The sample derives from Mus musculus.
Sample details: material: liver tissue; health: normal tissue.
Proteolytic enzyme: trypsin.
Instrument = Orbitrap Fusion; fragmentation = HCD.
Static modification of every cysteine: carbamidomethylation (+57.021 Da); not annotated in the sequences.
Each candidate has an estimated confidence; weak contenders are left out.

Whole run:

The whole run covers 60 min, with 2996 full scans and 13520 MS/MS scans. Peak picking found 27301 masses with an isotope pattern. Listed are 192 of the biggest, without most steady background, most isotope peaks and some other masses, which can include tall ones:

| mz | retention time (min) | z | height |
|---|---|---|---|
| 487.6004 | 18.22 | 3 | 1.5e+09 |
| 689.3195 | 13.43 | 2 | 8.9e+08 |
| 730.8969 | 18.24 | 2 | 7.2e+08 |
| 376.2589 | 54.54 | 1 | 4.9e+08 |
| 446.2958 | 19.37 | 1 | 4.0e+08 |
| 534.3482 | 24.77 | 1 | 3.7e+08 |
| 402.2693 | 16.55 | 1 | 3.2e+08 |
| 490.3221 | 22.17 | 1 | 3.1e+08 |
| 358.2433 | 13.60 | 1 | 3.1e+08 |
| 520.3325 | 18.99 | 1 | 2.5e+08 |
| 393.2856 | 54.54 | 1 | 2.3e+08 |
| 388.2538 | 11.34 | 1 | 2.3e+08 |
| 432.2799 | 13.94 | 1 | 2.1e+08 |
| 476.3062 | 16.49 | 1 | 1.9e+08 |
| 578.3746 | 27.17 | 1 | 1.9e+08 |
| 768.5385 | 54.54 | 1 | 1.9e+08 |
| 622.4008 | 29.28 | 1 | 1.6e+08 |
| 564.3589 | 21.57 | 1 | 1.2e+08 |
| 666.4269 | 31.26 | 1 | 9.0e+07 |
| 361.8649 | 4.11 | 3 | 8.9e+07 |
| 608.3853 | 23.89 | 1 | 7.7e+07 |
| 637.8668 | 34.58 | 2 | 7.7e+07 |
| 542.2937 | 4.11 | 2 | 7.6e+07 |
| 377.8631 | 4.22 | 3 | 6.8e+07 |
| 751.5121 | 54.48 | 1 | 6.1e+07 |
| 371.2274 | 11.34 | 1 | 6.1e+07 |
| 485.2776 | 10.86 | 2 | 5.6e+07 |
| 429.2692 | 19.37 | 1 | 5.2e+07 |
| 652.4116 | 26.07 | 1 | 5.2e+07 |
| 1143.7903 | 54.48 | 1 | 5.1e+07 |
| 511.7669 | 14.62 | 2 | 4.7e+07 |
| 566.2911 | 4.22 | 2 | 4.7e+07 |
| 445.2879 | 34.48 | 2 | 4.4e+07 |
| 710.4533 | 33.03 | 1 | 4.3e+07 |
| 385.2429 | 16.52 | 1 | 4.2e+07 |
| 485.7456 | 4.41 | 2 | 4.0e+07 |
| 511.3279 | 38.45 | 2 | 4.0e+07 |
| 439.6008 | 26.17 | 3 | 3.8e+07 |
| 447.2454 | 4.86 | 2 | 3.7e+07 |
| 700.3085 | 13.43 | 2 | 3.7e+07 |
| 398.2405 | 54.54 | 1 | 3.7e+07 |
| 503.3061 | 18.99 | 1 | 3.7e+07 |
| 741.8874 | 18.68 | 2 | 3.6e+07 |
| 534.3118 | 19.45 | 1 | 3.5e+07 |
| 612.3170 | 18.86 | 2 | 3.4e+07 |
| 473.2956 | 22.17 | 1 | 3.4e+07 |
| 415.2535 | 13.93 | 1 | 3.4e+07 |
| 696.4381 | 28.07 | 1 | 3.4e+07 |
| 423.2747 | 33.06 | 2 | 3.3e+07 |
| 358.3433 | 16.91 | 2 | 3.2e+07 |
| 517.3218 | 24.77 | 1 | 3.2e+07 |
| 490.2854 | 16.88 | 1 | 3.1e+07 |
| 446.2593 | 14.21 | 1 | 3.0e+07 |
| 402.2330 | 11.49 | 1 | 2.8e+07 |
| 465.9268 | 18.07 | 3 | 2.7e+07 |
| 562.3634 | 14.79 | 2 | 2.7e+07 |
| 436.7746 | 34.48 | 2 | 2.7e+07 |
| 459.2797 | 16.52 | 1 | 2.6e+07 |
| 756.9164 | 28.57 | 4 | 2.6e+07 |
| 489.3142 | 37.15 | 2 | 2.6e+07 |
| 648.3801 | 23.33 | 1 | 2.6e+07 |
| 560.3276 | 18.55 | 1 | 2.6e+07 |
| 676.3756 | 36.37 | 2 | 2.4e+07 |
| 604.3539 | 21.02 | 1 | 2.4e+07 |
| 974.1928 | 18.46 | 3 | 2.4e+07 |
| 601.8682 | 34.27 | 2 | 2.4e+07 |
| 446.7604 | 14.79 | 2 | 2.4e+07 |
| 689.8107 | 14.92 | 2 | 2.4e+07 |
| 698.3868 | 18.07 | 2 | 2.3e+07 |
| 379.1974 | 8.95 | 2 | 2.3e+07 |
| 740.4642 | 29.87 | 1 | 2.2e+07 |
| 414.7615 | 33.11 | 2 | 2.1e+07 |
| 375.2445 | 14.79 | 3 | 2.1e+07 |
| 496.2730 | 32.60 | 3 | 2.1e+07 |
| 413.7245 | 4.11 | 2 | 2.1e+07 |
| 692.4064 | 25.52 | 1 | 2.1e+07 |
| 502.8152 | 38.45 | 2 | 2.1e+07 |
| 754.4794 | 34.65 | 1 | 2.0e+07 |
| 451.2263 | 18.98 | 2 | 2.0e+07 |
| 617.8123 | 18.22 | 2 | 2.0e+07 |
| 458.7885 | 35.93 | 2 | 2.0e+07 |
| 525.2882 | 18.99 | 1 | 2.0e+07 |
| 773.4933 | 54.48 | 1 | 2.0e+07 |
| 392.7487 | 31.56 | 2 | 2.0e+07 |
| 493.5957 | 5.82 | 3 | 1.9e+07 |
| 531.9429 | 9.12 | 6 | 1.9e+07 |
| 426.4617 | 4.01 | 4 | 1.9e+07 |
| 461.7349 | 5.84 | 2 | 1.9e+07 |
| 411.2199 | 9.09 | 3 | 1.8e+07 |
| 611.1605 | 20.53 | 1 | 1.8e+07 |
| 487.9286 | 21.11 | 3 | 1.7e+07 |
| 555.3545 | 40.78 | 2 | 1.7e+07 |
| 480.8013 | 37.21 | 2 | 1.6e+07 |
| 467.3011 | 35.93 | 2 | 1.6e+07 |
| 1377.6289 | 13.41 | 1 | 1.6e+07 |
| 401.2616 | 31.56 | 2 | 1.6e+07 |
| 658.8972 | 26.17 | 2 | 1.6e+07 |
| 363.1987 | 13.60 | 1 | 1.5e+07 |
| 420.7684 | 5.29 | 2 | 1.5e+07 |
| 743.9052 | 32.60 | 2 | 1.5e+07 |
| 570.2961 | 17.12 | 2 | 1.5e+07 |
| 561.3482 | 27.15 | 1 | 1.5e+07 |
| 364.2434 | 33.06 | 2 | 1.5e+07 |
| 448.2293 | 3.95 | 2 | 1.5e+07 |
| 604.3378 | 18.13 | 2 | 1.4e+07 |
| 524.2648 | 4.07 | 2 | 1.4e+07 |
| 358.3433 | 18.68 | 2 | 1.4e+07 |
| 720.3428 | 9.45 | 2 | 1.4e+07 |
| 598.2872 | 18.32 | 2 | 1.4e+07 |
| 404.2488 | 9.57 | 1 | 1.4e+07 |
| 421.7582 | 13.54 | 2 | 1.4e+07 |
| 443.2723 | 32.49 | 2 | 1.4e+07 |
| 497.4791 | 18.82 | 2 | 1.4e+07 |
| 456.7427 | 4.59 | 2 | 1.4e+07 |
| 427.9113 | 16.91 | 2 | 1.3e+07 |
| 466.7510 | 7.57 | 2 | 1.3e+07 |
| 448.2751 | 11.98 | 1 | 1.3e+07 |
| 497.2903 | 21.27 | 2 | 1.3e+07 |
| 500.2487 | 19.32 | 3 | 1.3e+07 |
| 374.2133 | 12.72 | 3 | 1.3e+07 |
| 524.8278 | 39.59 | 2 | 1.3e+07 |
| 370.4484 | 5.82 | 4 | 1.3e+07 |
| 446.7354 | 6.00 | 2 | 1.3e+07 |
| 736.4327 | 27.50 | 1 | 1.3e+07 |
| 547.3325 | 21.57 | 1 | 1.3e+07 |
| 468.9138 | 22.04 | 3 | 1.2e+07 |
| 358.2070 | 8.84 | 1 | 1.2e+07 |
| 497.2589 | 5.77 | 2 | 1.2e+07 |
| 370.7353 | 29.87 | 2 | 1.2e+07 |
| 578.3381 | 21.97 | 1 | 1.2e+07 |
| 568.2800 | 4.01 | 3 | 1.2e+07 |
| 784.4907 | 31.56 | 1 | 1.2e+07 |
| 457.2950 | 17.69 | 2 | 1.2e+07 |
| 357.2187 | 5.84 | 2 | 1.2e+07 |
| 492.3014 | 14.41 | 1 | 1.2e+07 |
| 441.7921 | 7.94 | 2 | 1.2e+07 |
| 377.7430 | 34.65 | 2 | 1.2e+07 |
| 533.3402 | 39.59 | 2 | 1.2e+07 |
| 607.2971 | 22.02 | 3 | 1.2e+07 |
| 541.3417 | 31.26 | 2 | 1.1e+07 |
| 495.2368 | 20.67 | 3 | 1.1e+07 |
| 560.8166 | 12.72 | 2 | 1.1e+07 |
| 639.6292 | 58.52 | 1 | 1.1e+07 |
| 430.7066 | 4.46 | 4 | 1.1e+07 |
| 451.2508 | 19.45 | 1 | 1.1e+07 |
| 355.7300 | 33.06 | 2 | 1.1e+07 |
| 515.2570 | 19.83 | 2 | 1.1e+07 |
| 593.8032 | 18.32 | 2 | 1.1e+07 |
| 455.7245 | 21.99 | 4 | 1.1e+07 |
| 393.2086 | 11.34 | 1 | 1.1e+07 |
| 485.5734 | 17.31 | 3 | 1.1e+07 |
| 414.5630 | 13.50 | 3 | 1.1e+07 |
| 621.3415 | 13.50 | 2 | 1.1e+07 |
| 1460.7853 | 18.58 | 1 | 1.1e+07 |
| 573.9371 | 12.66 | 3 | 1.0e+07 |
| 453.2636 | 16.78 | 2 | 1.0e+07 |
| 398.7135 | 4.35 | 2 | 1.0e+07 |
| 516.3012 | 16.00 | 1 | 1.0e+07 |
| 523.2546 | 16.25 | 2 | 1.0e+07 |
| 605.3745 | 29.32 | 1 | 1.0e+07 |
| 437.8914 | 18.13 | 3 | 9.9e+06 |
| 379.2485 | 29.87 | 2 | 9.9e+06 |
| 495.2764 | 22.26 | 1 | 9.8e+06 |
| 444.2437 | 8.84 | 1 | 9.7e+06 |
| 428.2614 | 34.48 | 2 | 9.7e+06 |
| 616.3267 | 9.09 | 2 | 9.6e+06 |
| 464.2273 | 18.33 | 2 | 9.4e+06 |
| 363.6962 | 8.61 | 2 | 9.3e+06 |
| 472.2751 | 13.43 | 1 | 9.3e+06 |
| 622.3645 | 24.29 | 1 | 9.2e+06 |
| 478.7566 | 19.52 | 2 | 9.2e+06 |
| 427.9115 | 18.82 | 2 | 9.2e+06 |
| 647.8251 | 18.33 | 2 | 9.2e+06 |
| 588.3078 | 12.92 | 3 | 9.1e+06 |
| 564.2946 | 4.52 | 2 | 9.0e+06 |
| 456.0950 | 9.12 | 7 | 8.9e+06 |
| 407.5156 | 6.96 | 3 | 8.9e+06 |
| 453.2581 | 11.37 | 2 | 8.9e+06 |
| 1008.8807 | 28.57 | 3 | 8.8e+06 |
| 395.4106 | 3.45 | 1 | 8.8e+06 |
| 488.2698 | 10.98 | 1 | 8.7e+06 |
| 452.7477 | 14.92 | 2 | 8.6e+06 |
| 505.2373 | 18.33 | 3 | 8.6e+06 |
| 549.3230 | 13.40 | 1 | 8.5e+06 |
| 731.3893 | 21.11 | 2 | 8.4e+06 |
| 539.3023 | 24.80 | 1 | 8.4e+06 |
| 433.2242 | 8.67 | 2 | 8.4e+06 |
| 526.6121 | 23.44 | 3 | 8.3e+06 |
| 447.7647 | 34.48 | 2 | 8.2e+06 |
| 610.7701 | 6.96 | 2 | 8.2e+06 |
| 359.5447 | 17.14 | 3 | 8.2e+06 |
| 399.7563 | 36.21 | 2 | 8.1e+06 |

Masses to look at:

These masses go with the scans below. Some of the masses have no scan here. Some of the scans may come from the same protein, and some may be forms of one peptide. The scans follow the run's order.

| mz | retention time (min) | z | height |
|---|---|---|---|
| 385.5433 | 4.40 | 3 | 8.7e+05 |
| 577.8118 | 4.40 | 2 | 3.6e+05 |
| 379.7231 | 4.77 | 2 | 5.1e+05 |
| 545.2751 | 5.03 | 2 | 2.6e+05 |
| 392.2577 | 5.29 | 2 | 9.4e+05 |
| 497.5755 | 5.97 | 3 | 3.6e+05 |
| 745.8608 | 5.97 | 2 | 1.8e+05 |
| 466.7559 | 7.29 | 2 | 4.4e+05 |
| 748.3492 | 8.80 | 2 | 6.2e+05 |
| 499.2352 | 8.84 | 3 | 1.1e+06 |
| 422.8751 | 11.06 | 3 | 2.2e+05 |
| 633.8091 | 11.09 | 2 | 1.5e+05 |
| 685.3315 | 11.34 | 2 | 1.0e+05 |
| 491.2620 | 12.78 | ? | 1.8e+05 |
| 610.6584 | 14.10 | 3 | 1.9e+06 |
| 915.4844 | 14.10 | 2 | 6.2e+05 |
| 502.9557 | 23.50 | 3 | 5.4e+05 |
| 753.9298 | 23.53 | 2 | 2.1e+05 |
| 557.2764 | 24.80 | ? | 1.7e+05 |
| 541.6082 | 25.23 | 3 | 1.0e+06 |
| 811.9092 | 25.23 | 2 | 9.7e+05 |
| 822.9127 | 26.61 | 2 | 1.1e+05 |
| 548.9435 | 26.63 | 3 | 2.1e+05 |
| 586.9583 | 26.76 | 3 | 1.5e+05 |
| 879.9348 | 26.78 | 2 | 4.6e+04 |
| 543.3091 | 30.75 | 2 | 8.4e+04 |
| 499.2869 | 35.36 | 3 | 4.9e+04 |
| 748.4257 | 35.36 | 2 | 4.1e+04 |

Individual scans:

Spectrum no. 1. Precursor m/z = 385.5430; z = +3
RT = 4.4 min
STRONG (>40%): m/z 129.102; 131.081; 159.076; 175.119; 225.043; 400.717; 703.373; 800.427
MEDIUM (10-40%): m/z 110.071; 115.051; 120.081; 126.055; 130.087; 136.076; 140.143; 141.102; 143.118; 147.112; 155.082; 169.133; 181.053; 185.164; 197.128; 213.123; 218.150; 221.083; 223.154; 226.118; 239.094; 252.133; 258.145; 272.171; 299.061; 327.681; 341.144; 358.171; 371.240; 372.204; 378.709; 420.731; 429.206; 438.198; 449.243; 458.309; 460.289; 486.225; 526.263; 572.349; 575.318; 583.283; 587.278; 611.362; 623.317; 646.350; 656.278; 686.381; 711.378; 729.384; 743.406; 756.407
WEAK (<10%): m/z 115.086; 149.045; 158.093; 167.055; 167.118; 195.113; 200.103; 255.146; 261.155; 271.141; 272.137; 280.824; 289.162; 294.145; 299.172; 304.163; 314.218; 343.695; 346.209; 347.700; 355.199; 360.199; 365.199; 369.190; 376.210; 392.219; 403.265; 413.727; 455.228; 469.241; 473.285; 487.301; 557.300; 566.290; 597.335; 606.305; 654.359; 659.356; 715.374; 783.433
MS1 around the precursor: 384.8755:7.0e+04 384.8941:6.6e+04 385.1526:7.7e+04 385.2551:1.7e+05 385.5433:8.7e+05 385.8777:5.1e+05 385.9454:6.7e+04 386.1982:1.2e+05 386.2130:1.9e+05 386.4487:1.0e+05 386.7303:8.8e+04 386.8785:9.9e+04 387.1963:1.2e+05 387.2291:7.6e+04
Peaks accounted for:
ion	m/z
y_1	147.112
y_4	646.350
y_5	743.406
y_5²⁺	372.204
y_6	800.427
y_6²⁺	400.717
y_7²⁺	449.243
b_3	258.145
b_4	355.199
y_1-H2O	129.102
y_1-NH3	130.087
y_2-H2O	371.240
a_2	143.118
Interpretation: VASPGPQEK(+114.04)K (confidence 98%)
Protein: Tetratricopeptide repeat protein 17 (Ttc17, E9PVB5)

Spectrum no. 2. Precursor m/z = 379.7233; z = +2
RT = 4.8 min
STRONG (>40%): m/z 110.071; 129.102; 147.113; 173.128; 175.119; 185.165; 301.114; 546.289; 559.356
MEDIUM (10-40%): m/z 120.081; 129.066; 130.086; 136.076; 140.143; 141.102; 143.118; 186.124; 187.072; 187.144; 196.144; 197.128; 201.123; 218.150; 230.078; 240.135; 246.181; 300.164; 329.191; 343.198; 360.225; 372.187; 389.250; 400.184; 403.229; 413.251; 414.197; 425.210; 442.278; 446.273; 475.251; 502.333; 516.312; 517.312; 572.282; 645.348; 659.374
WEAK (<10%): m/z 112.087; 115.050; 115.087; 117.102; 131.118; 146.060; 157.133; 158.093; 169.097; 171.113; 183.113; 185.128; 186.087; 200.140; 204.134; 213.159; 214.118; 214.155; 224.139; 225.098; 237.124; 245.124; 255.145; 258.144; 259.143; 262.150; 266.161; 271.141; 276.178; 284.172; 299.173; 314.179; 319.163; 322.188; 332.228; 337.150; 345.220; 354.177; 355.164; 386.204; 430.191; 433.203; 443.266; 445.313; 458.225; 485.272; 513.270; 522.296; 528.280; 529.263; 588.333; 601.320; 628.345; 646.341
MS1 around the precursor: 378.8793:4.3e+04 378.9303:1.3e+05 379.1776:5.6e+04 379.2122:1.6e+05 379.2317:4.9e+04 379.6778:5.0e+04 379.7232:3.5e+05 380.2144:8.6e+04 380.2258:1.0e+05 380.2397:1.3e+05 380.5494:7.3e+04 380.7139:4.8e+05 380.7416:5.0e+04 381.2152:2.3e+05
Peaks accounted for:
ion	m/z
y_1	147.113
y_2	246.181
y_3	360.225
y_4	475.251
y_5	546.289
y_6	659.374
b_2	213.159
b_5	513.270
y_1-H2O	129.102
y_1-NH3	130.086
y_3-NH3	343.198
y_4-NH3	458.225
y_5-H2O	528.280
y_5-NH3	529.263
a_2	185.165
a_5	485.272
int. ADN	301.114
int. ADNV	400.184
int. IADN	414.197
Interpretation: VIADNVK (confidence 95%)
Protein: Triosephosphate isomerase (Tpi1, P17751)

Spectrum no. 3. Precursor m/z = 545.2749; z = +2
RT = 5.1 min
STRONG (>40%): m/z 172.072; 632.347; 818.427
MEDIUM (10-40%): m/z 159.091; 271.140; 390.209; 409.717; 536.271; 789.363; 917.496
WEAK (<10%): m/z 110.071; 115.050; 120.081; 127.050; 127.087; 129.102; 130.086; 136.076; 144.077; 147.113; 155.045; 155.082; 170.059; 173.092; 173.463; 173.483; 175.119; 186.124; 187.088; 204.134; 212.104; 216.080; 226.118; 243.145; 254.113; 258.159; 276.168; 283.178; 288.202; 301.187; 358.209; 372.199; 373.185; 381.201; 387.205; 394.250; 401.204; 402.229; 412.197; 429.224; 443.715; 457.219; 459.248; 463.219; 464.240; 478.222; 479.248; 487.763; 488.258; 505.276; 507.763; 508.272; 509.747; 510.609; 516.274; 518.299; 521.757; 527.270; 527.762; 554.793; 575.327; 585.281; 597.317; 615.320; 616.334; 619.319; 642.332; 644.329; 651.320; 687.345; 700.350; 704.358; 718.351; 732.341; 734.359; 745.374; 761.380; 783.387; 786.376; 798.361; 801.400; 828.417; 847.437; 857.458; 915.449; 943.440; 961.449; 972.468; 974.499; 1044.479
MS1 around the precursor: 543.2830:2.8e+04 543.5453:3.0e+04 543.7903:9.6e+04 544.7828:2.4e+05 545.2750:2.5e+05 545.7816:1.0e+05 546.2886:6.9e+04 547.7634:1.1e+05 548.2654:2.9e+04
Peaks accounted for:
ion	m/z
y_1	147.113
y_2	204.134
y_3	301.187
y_4	358.209
y_5	505.276
y_7	619.319
y_8²⁺	402.229
y_10²⁺	488.258
b_2	115.050
b_3	172.072
b_8	732.341
b_9	789.363
b_10²⁺	443.715
b_11	943.440
y_1-H2O	129.102
y_1-NH3	130.086
y_2-H2O	186.124
y_3-H2O	283.178
y_10-H2O²⁺	479.248
y_11-H2O²⁺	507.763
b_11-H2O²⁺	463.219
a_3	144.077
a_11	915.449
precursor-H2O²⁺	536.271
int. GPG	212.104
imm F	120.081
Interpretation: GGGDR(+28.03)GGFGPGK (confidence 90%)
Protein: RNA-binding protein FUS (Fus, P56959)

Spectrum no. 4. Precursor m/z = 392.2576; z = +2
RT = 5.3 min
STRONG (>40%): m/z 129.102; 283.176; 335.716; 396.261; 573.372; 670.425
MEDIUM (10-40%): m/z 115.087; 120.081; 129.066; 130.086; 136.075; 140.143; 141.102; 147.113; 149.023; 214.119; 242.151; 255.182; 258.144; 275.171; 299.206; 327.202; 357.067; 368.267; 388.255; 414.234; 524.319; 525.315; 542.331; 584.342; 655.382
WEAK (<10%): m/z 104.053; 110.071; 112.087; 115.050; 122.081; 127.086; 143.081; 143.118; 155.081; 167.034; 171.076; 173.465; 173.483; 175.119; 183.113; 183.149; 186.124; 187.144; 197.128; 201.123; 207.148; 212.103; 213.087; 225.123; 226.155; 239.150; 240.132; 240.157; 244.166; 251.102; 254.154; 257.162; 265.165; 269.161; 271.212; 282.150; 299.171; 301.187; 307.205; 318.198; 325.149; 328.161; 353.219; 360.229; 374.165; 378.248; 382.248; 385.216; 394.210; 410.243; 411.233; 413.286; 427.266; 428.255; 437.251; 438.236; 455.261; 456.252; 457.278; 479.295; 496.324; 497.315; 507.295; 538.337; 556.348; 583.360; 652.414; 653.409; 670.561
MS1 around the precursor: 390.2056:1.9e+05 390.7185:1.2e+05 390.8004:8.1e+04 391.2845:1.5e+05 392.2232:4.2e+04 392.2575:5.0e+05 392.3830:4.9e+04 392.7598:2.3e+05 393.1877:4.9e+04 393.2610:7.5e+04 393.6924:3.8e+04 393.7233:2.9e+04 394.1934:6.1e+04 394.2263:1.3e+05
Peaks accounted for:
ion	m/z
y_1	147.113
y_2	275.171
y_3	388.255
b_2	186.124
b_3	283.176
b_4	396.261
y_1-H2O	129.102
y_1-NH3	130.086
y_2-H2O	257.162
y_2-NH3	258.144
b_3-H2O	265.165
b_4-H2O	378.248
a_3	255.182
a_4	368.267
Interpretation: KGPLIQK (confidence 90%)
Protein: Protein lin-28 homolog B (Lin28b, Q45KJ6)

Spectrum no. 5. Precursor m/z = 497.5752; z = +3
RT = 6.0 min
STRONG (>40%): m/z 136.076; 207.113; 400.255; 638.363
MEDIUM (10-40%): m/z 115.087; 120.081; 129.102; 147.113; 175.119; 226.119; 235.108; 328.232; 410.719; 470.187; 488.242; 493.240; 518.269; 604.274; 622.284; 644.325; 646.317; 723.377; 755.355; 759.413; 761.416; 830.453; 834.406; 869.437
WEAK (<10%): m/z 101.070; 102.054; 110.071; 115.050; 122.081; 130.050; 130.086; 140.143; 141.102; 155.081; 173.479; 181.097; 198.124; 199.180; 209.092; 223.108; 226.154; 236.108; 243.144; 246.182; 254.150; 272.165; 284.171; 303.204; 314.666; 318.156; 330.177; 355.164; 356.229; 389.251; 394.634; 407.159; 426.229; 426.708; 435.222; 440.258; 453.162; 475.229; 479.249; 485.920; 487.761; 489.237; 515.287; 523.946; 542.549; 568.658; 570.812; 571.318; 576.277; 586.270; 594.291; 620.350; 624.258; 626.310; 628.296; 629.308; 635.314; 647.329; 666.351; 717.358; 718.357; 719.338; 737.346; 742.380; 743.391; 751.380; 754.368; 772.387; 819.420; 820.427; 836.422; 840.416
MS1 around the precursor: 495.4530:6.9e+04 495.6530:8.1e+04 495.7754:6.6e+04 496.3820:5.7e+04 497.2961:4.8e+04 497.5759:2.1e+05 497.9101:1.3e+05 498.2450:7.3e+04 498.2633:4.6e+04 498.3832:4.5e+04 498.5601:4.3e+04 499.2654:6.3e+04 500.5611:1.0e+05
Peaks accounted for:
ion	m/z
y_1	147.113
y_2	246.182
y_3	303.204
y_4	400.255
y_5	515.287
y_6	644.325
y_7	772.387
y_8	869.437
y_8²⁺	435.222
b_2	330.177
b_3	493.240
b_4	622.284
b_5	719.338
y_1-H2O	129.102
y_1-NH3	130.086
y_6-H2O	626.310
y_7-H2O	754.368
y_7-NH3	755.355
y_8-NH3²⁺	426.708
b_3-H2O	475.229
b_4-H2O	604.274
a_4	594.291
int. PGV	254.150
int. EPQ	355.164
int. PQED	470.187
imm Q	101.070
imm E	102.054
imm Y	136.076
Interpretation: K(+114.04)SYEPQEDPGVK (confidence 99%)
Protein: Transaldolase (Taldo1, Q93092)

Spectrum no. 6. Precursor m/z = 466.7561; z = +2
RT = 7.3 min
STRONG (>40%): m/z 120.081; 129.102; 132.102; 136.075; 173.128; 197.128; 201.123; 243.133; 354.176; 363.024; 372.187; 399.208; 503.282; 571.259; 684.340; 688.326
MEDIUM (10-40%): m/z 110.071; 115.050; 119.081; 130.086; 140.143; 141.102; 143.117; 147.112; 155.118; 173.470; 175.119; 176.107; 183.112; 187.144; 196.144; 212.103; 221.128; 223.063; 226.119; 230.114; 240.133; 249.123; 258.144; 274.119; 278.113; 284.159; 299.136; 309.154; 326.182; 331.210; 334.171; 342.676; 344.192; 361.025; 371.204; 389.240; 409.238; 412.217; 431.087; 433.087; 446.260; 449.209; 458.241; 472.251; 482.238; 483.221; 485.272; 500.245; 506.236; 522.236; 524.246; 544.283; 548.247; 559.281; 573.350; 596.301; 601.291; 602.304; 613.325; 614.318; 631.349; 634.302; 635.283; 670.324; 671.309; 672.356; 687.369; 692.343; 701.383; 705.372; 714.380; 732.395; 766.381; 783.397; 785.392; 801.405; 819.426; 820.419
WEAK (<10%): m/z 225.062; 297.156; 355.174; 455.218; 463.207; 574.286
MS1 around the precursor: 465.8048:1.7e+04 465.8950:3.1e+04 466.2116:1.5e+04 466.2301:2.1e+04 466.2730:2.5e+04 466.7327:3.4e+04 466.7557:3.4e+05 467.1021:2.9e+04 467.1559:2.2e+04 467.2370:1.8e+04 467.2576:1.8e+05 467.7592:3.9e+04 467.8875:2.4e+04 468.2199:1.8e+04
Peaks accounted for:
ion	m/z
y_1	132.102
y_3	503.282
y_4	631.349
y_5	732.395
y_6	819.426
b_2	201.123
b_5	672.356
b_6	801.405
y_2-H2O	243.133
y_3-H2O	485.272
y_4-H2O	613.325
y_4-NH3	614.318
y_5-H2O	714.380
b_2-H2O	183.112
b_3-H2O	284.159
b_4-H2O	412.217
b_6-H2O	783.397
a_2	173.128
precursor-NH3²⁺	458.241
int. TQK(+114.04)	472.251
int. QK(+114.04)E-H2O	482.238
int. QK(+114.04)E	500.245
int. STQK(+114.04)	559.281
int. TQK(+114.04)E	601.291
Interpretation: ISTQK(+114.04)EI (confidence 99%)
Protein: Caveolin-1 (Cav1, P49817)

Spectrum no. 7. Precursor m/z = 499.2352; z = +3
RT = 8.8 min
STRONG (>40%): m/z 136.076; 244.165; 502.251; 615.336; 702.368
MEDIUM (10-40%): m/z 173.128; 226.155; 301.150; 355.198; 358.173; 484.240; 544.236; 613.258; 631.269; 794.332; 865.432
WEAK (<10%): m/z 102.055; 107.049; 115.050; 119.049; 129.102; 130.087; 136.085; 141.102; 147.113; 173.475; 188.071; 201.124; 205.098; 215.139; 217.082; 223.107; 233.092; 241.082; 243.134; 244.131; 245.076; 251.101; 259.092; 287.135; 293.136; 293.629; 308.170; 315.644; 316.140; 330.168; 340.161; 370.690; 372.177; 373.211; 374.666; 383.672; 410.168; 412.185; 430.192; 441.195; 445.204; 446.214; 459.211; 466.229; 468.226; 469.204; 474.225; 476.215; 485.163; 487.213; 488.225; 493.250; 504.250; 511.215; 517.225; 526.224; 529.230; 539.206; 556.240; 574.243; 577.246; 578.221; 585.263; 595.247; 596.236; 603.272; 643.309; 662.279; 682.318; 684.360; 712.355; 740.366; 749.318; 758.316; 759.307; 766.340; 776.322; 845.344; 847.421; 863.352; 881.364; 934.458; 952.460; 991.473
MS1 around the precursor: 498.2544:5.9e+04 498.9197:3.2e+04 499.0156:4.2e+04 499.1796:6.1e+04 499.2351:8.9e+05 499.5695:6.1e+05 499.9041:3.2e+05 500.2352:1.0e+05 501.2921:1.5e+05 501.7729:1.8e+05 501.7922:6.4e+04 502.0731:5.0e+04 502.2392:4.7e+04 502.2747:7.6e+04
Peaks accounted for:
ion	m/z
y_1	147.113
y_2	244.165
y_3	373.211
y_4	502.251
y_5	615.336
y_5²⁺	308.170
y_6	702.368
y_7	865.432
y_8	952.460
b_2	358.173
b_3	487.213
b_4	544.236
b_5	631.269
b_5²⁺	316.140
b_6	794.332
b_7	881.364
y_1-H2O	129.102
y_1-NH3	130.087
y_2-H2O	226.155
y_3-H2O	355.198
y_4-H2O	484.240
y_6-H2O	684.360
y_7-H2O	847.421
y_8-H2O	934.458
y_8-NH3²⁺	468.226
y_9-H2O	991.473
b_2-H2O	340.161
b_3-H2O	469.204
b_4-H2O	526.224
b_5-H2O	613.258
b_6-H2O	776.322
b_7-H2O	863.352
a_5	603.272
a_6	766.340
int. SL-CO	173.128
int. SL	201.124
int. LE-CO	215.139
int. DE-CO	217.082
int. SY-CO	223.107
int. SY-H2O	233.092
int. EE-H2O	241.082
int. LE	243.134
int. DE	245.076
int. SY	251.101
int. EE	259.092
int. SLE	330.168
int. LEE	372.177
int. SLEE	459.211
imm E	102.055
imm Y	136.076
Interpretation: K(+114.04)DEGSYSLEEPK (confidence 99%)
Protein: Syndecan-1 (Sdc1, P18828)

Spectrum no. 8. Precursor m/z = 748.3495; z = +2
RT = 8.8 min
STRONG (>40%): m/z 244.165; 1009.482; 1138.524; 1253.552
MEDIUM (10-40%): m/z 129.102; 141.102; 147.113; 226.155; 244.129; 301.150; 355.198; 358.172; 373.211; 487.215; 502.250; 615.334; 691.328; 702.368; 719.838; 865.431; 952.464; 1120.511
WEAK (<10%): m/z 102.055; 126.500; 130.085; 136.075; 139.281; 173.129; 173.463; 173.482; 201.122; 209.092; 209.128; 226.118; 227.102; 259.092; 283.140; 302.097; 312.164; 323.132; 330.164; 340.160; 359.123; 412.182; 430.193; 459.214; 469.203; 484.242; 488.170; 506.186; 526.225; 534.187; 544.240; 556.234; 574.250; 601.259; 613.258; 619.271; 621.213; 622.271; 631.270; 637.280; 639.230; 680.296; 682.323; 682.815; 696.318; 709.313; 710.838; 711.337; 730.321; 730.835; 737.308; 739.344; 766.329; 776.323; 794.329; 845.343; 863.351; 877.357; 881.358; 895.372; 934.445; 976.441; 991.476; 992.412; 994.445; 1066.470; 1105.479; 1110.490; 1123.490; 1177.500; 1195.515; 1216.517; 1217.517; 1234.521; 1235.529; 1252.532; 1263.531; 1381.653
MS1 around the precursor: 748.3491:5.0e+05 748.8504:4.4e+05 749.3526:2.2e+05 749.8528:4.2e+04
Same neutral mass as scan 7, at another charge and at about the same time. Recurring here: that scan's y_1, y_2, y_3, y_4, y_5, y_6, y_7 and y_8.
Peaks accounted for:
ion	m/z
y_1	147.113
y_2	244.165
y_3	373.211
y_4	502.250
y_5	615.334
y_6	702.368
y_7	865.431
y_8	952.464
y_9	1009.482
y_10	1138.524
y_11	1253.552
b_2	358.172
b_3	487.215
b_4	544.240
b_5	631.270
b_6	794.329
b_7	881.358
b_8	994.445
b_9	1123.490
b_10	1252.532
y_1-H2O	129.102
y_1-NH3	130.085
y_2-H2O	226.155
y_3-H2O	355.198
y_4-H2O	484.242
y_8-H2O	934.445
y_9-H2O	991.476
y_10-H2O	1120.511
b_2-H2O	340.160
b_3-H2O	469.203
b_4-H2O	526.225
b_5-H2O	613.258
b_6-H2O	776.323
b_7-H2O	863.351
b_8-H2O	976.441
b_9-H2O	1105.479
b_10-H2O	1234.521
precursor-H2O²⁺	739.344
int. SL-CO	173.129
int. SL	201.122
int. EP-H2O	209.092
int. EP	227.102
int. EE	259.092
int. DEG	302.097
int. SLE	330.164
imm E	102.055
imm Y	136.075
Interpretation: K(+114.04)DEGSYSLEEPK (confidence 99%)
Protein: Syndecan-1 (Sdc1, P18828)

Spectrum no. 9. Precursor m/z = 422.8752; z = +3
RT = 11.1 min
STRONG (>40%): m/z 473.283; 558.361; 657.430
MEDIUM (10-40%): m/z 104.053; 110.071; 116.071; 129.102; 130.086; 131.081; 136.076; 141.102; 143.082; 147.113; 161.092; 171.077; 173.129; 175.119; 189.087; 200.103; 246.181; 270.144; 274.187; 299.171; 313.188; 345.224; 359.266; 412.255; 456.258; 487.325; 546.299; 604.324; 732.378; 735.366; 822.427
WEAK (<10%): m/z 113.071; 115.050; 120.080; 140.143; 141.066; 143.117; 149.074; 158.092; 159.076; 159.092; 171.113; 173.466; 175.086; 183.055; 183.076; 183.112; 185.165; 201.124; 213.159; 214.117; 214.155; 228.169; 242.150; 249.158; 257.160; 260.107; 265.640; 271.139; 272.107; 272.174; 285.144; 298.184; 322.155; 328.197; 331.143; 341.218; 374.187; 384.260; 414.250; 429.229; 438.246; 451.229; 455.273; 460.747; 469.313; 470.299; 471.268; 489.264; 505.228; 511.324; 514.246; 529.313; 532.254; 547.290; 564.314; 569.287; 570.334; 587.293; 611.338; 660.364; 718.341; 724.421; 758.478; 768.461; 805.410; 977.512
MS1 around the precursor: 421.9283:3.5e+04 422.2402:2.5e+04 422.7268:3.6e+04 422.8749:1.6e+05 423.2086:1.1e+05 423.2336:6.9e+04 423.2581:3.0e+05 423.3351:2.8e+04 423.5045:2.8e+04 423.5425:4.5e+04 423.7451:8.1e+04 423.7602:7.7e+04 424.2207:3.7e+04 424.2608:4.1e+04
Peaks accounted for:
ion	m/z
y_1	175.119
y_2	274.187
y_3	345.224
y_4	473.283
y_5	604.324
y_6	735.366
y_7	977.512
b_2	159.076
b_4	532.254
y_1-NH3	158.092
y_2-NH3	257.160
y_3-NH3	328.197
y_4-H2O	455.273
y_4-NH3	456.258
y_5-NH3	587.293
y_6-NH3	718.341
b_2-H2O	141.066
b_3-H2O	272.107
b_4-H2O	514.246
a_2	131.081
int. QAV	299.171
int. MQA	331.143
int. MK(+114.04)M	505.228
imm M	104.053
Interpretation: GTMK(+114.04)MMQAVR (confidence 99%)
Protein: Glucose-fructose oxidoreductase domain-containing protein 1 (Gfod1, Q3UHD2)
Looks chimeric with: STVAQLVK (2+), giving y_1 147.113, b_2 189.087, y_2 246.181, y_3 359.266, y_4 487.325, y_5 558.361, y_6 657.430, y_7 758.478

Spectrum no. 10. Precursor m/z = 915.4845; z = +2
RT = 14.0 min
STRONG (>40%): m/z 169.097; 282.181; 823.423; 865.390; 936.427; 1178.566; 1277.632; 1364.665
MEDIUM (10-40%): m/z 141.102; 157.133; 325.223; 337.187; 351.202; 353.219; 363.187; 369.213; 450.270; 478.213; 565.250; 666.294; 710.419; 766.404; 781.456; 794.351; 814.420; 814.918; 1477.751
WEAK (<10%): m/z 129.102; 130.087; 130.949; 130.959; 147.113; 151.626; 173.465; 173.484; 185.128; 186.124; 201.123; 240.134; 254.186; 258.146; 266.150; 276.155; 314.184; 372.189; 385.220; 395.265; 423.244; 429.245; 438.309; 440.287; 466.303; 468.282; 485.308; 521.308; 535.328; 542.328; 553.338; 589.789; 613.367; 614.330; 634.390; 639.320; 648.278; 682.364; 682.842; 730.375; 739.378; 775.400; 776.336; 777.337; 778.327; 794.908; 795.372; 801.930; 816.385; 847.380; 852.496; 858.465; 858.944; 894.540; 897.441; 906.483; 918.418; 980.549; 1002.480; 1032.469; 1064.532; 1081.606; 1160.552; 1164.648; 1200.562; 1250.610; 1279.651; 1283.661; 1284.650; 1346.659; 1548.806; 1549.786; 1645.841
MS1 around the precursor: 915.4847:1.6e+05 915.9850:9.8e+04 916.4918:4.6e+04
Peaks accounted for:
ion	m/z
y_1	147.113
y_2	276.155
y_3	363.187
y_4	478.213
y_5	565.250
y_6	666.294
y_7	794.351
y_8	865.390
y_9	936.427
y_10	1178.566
y_10²⁺	589.789
y_11	1277.632
y_11²⁺	639.320
y_12	1364.665
y_12²⁺	682.842
y_13	1477.751
y_13²⁺	739.378
y_15	1645.841
y_15²⁺	823.423
y_16²⁺	858.944
b_2	185.128
b_3	282.181
b_4	353.219
b_5	466.303
b_6	553.338
b_8	894.540
y_1-H2O	129.102
y_1-NH3	130.087
y_2-H2O	258.146
y_6-H2O	648.278
y_7-H2O	776.336
y_8-H2O	847.380
y_9-H2O	918.418
y_10-H2O	1160.552
y_12-H2O	1346.659
y_13-H2O²⁺	730.375
y_15-H2O²⁺	814.420
b_6-H2O	535.328
b_7-H2O	634.390
a_2	157.133
a_3	254.186
a_4	325.223
a_5	438.309
precursor-H2O²⁺	906.483
int. AP-CO	141.102
int. AP	169.097
int. LS	201.123
int. APA	240.134
int. K(+114.04)A	314.184
int. PALS	369.213
int. AAQT	372.189
int. K(+114.04)AA	385.220
int. SVK(+114.04)	429.245
int. PALSV	468.282
int. LSVK(+114.04)	542.328
int. PALSVK(+114.04)	710.419
y_15-H2O²⁺+i	814.918
Interpretation: LAPALSVK(+114.04)AAQTSDSEK (confidence 99%)
Protein: Transaldolase (Taldo1, Q93092)

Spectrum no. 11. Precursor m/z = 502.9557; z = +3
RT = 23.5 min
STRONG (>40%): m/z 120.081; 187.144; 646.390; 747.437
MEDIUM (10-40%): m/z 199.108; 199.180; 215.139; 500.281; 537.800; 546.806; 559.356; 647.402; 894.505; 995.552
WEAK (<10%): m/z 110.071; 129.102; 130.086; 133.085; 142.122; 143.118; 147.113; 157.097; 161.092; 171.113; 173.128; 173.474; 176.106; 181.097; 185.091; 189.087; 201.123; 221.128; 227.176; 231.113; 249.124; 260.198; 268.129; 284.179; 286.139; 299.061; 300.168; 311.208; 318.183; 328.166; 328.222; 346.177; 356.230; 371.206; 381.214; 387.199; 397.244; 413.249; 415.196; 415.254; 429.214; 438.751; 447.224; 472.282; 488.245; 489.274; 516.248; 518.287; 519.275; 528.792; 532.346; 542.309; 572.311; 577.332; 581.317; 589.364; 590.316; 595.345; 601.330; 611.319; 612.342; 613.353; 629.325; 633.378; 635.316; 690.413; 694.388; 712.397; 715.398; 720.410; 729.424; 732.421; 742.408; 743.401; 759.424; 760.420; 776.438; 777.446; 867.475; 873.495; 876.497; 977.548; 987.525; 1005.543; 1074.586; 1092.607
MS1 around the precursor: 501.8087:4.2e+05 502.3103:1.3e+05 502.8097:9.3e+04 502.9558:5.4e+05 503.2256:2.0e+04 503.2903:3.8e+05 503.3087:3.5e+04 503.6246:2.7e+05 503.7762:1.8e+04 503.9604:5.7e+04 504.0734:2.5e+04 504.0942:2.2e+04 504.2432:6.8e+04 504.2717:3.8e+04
Peaks accounted for:
ion	m/z
y_1	147.113
y_2	260.198
y_4	559.356
y_5	646.390
y_6	747.437
y_7	894.505
y_8	995.552
y_9	1092.607
y_9²⁺	546.806
y_10²⁺	590.316
b_2	215.139
b_3	328.222
b_4	415.254
b_6	613.353
b_7	760.420
b_10	1005.543
y_1-H2O	129.102
y_1-NH3	130.086
y_6-H2O	729.424
y_7-H2O	876.497
y_7-H2O²⁺	438.751
y_8-H2O	977.548
y_8-H2O²⁺	489.274
y_9-H2O	1074.586
y_9-H2O²⁺	537.800
y_10-H2O²⁺	581.317
y_12-H2O²⁺	694.388
b_4-H2O	397.244
b_6-H2O	595.345
b_7-H2O	742.408
b_10-H2O	987.525
a_2	187.144
int. SP-CO	157.097
int. TS-CO	161.092
int. PT-CO	171.113
int. LS-CO	173.128
int. PT-H2O	181.097
int. SP	185.091
int. TS	189.087
int. PT	199.108
int. LL-CO	199.180
int. LS	201.123
int. TF-CO	221.128
int. LL	227.176
int. TF-H2O	231.113
int. TF	249.124
int. SPT-H2O	268.129
int. SPT	286.139
int. GK(+114.04)	300.168
int. PTF-H2O	328.166
int. PTF	346.177
int. K(+114.04)L	356.230
int. SGK(+114.04)	387.199
int. GK(+114.04)L	413.249
int. PTFT	447.224
int. TSGK(+114.04)	488.245
int. SGK(+114.04)L	500.281
imm F	120.081
Interpretation: TLLSPTFTSGK(+114.04)LK (confidence 99%)
Protein: Cytochrome P450 3A25 (Cyp3a25, O09158)

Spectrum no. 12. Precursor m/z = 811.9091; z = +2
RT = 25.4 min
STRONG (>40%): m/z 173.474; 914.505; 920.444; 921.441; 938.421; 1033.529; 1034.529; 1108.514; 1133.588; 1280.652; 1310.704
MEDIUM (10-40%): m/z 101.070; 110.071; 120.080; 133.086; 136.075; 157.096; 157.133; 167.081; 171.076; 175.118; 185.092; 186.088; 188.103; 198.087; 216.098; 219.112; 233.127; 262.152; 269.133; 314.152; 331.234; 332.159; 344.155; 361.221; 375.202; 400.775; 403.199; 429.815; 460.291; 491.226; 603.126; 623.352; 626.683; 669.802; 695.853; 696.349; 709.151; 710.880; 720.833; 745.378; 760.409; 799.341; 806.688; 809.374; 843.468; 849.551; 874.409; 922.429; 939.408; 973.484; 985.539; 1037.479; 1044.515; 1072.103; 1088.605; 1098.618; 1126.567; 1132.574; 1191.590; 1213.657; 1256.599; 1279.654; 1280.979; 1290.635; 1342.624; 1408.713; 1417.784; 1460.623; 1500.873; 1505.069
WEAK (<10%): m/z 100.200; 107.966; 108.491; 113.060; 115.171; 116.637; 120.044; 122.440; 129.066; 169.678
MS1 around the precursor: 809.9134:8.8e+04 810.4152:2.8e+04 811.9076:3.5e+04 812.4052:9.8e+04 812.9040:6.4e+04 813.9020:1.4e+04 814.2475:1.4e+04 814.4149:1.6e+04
Peaks accounted for:
ion	m/z
y_1	175.118
y_2	262.152
y_3	361.221
y_4	460.291
y_5	623.352
y_6	760.409
y_7	920.444
y_8	1033.529
y_9	1132.574
y_10	1279.654
b_2	216.098
b_3	344.155
b_4	491.226
y_11-NH3²⁺	695.853
b_2-H2O	198.087
a_2	188.103
int. QFV	375.202
imm Q	101.070
imm H	110.071
imm F	120.080
imm Y	136.075
y_11-NH3²⁺+i	696.349
y_7+i	921.441
Interpretation: NTQFVLCHYVVSR (confidence 99%)
Protein: Sterol 26-hydroxylase, mitochondrial (Cyp27a1, Q9DBG1)

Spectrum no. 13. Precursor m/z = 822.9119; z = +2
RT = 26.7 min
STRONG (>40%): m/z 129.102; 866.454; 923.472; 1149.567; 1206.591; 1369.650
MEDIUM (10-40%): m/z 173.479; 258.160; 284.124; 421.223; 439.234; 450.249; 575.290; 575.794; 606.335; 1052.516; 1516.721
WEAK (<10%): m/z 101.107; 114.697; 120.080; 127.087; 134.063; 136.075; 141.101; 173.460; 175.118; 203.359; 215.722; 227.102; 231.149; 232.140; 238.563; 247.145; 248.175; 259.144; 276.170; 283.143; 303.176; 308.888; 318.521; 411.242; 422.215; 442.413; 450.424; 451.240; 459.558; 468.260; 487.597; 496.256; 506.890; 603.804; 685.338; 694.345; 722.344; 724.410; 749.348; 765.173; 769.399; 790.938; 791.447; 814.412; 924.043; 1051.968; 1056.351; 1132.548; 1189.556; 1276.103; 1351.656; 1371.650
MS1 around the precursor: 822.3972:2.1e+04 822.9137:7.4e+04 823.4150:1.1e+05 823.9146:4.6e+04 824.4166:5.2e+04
Peaks accounted for:
ion	m/z
y_1	175.118
y_2	232.140
y_3	303.176
y_4	450.249
y_6	606.335
y_7	769.399
y_8	866.454
y_9	923.472
y_10	1052.516
y_11	1149.567
y_11²⁺	575.290
y_12	1206.591
y_12²⁺	603.804
y_13	1369.650
y_14	1516.721
b_2	276.170
b_3	439.234
b_4	496.256
b_6	722.344
y_11-NH3	1132.548
y_12-NH3	1189.556
b_2-H2O	258.160
b_2-NH3	259.144
b_3-H2O	421.223
a_1	101.107
a_2	248.175
a_3	411.242
a_4	468.260
int. PE	227.102
int. VF	247.145
int. GPE	284.124
imm F	120.080
imm Y	136.075
y_11²⁺+i	575.794
Interpretation: KFYGPEGPYGVFAGR (confidence 99%)
Protein: Membrane-associated progesterone receptor component 1 (Pgrmc1, O55022)

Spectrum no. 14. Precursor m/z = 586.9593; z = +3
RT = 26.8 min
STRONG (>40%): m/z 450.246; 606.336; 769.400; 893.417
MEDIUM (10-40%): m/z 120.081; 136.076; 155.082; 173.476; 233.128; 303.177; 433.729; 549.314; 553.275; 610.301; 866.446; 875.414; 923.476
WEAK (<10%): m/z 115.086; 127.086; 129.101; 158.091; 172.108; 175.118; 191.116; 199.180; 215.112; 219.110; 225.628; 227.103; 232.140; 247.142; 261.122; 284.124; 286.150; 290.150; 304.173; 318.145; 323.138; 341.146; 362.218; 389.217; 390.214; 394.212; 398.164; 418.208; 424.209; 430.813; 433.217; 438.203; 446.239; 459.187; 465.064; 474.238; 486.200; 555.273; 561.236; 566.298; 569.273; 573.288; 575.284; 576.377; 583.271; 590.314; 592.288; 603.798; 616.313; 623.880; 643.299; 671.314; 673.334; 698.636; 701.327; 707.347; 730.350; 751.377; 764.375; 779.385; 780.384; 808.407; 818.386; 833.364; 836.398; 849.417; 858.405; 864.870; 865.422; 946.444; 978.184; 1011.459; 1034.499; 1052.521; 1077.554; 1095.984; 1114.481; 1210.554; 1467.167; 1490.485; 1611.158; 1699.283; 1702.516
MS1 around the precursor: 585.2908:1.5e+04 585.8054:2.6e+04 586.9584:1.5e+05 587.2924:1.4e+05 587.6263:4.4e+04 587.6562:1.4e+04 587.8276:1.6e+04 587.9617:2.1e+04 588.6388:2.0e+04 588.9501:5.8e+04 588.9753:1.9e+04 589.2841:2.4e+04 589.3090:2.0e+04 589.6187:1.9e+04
Against scan 13, this peptide measures about 114.05 Da heavier. The peaks in common include scan 13's y_4, y_6, y_7, y_8, y_9, y_10, y_11²⁺ and y_12²⁺. Shifted by that mass: scan 13's b_2 to 390.214, b_3 to 553.275, b_4 to 610.301, b_6 to 836.398.
Peaks accounted for:
ion	m/z
y_1	175.118
y_2	232.140
y_3	303.177
y_4	450.246
y_4²⁺	225.628
y_5	549.314
y_6	606.336
y_7	769.400
y_8	866.446
y_8²⁺	433.729
y_9	923.476
y_10	1052.521
y_11²⁺	575.284
y_12²⁺	603.798
b_2	390.214
b_3	553.275
b_4	610.301
b_5	707.347
b_6	836.398
b_7	893.417
b_10	1210.554
b_13²⁺	764.375
y_1-NH3	158.091
y_2-NH3	215.112
y_3-NH3	286.150
y_4-NH3	433.217
y_8-NH3	849.417
y_10-H2O	1034.499
b_4-H2O	592.288
b_6-H2O	818.386
b_7-H2O	875.414
b_7-H2O²⁺	438.203
a_2	362.218
a_7	865.422
int. GP-CO	127.086
int. GP	155.082
int. PE	227.103
int. PY-CO	233.128
int. VF	247.142
int. PY	261.122
int. GPE	284.124
int. YGP	318.145
int. GPEG	341.146
imm F	120.081
imm Y	136.076
Interpretation: K(+114.04)FYGPEGPYGVFAGR (confidence 99%)
Protein: Membrane-associated progesterone receptor component 1 (Pgrmc1, O55022)

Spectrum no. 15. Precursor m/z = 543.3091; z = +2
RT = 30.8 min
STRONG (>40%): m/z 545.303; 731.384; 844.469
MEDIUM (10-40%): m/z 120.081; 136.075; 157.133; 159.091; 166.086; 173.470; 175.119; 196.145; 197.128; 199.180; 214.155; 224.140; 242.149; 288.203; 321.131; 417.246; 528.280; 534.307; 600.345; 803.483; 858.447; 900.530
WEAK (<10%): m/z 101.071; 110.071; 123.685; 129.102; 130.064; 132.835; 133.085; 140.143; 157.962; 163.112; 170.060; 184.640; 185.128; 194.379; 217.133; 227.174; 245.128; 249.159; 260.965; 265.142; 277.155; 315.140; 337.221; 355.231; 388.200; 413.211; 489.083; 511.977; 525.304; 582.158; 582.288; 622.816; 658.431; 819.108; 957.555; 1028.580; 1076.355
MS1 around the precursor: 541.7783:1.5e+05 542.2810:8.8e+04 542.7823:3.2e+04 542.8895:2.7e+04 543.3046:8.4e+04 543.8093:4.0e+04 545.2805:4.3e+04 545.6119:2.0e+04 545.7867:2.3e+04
Peaks accounted for:
ion	m/z
y_1	175.119
y_2	288.203
y_3	417.246
y_4	545.303
y_5	731.384
y_6	844.469
y_7	957.555
b_2	242.149
b_3	355.231
y_4-NH3	528.280
b_2-H2O	224.140
b_3-H2O	337.221
a_1	101.071
a_2	214.155
precursor-H2O²⁺	534.307
int. LL-CO	199.180
int. LL	227.174
imm W	159.091
Interpretation: QLLWQELR (confidence 99%)
Protein: Proline dehydrogenase 1, mitochondrial (Prodh, Q9WU79)

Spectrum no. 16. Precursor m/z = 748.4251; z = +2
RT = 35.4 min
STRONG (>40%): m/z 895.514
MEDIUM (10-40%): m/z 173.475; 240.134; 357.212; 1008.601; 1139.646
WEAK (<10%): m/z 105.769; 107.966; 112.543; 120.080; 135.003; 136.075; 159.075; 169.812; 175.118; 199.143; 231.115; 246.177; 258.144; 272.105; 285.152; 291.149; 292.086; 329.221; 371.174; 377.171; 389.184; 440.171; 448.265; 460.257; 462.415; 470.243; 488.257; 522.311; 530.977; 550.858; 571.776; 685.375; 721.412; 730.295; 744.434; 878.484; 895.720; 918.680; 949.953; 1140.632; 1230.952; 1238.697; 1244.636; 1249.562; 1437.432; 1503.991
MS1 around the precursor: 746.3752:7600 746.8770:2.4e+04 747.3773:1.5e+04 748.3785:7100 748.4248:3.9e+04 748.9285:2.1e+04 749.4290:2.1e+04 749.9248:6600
Peaks accounted for:
ion	m/z
y_1	175.118
y_4	522.311
y_5	685.375
y_7	895.514
y_7²⁺	448.265
y_8	1008.601
y_9	1139.646
y_10	1238.697
b_2	159.075
b_3	258.144
b_4	357.212
b_5	488.257
y_7-NH3	878.484
b_3-H2O	240.134
b_5-H2O	470.243
a_5	460.257
int. VV	199.143
int. VM	231.115
imm Y	136.075
Interpretation: GTVVMIPIYPLHR (confidence 99%)
Protein: Cytochrome P450 3A25 (Cyp3a25, O09158)

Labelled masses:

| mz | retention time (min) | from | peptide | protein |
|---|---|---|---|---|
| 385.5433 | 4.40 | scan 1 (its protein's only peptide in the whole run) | VASPGPQEK(+114.04)K | Ttc17 (rests on one peptide) |
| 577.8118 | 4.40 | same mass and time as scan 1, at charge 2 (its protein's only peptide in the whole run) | VASPGPQEK(+114.04)K | Ttc17 (rests on one peptide) |
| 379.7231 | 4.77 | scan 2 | VIADNVK | Tpi1 |
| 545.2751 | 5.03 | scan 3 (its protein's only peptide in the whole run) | GGGDR(+28.03)GGFGPGK | Fus (rests on one peptide) |
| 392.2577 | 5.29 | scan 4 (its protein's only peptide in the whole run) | KGPLIQK | Lin28b (rests on one peptide) |
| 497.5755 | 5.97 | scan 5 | K(+114.04)SYEPQEDPGVK | Taldo1 |
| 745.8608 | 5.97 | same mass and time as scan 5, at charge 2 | K(+114.04)SYEPQEDPGVK | Taldo1 |
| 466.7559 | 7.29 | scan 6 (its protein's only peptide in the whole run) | ISTQK(+114.04)EI | Cav1 (rests on one peptide) |
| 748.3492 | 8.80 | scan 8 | K(+114.04)DEGSYSLEEPK | Sdc1 |
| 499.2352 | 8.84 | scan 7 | K(+114.04)DEGSYSLEEPK | Sdc1 |
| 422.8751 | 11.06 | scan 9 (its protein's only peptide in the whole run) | GTMK(+114.04)MMQAVR | Gfod1 (rests on one peptide) |
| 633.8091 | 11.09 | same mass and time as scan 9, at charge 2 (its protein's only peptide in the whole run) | GTMK(+114.04)MMQAVR | Gfod1 (rests on one peptide) |
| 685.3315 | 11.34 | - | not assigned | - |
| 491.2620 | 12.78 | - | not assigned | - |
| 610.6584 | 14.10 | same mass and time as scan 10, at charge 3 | LAPALSVK(+114.04)AAQTSDSEK | Taldo1 |
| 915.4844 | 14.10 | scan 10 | LAPALSVK(+114.04)AAQTSDSEK | Taldo1 |
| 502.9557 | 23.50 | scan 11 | TLLSPTFTSGK(+114.04)LK | Cyp3a25 |
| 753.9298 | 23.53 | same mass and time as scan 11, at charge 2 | TLLSPTFTSGK(+114.04)LK | Cyp3a25 |
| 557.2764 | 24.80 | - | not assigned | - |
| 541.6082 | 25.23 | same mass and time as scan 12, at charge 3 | NTQFVLCHYVVSR | Cyp27a1 |
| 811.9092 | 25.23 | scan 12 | NTQFVLCHYVVSR | Cyp27a1 |
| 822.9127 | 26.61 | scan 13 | KFYGPEGPYGVFAGR | Pgrmc1 |
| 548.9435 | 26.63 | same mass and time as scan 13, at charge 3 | KFYGPEGPYGVFAGR | Pgrmc1 |
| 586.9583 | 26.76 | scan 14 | K(+114.04)FYGPEGPYGVFAGR | Pgrmc1 |
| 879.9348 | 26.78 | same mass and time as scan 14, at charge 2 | K(+114.04)FYGPEGPYGVFAGR | Pgrmc1 |
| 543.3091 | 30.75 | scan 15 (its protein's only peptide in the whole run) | QLLWQELR | Prodh (rests on one peptide) |
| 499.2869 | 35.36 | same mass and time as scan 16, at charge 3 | GTVVMIPIYPLHR | Cyp3a25 |
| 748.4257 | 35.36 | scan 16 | GTVVMIPIYPLHR | Cyp3a25 |

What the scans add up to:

- Scans 5 and 10: 2 peptides of Transaldolase (Taldo1, Q93092). These scans cover residues 204-215 and 270-286 of its 337 residues.
- Scans 11 and 16: 2 peptides of Cytochrome P450 3A25 (Cyp3a25, O09158). These scans cover residues 131-143 and 391-403 of its 503 residues.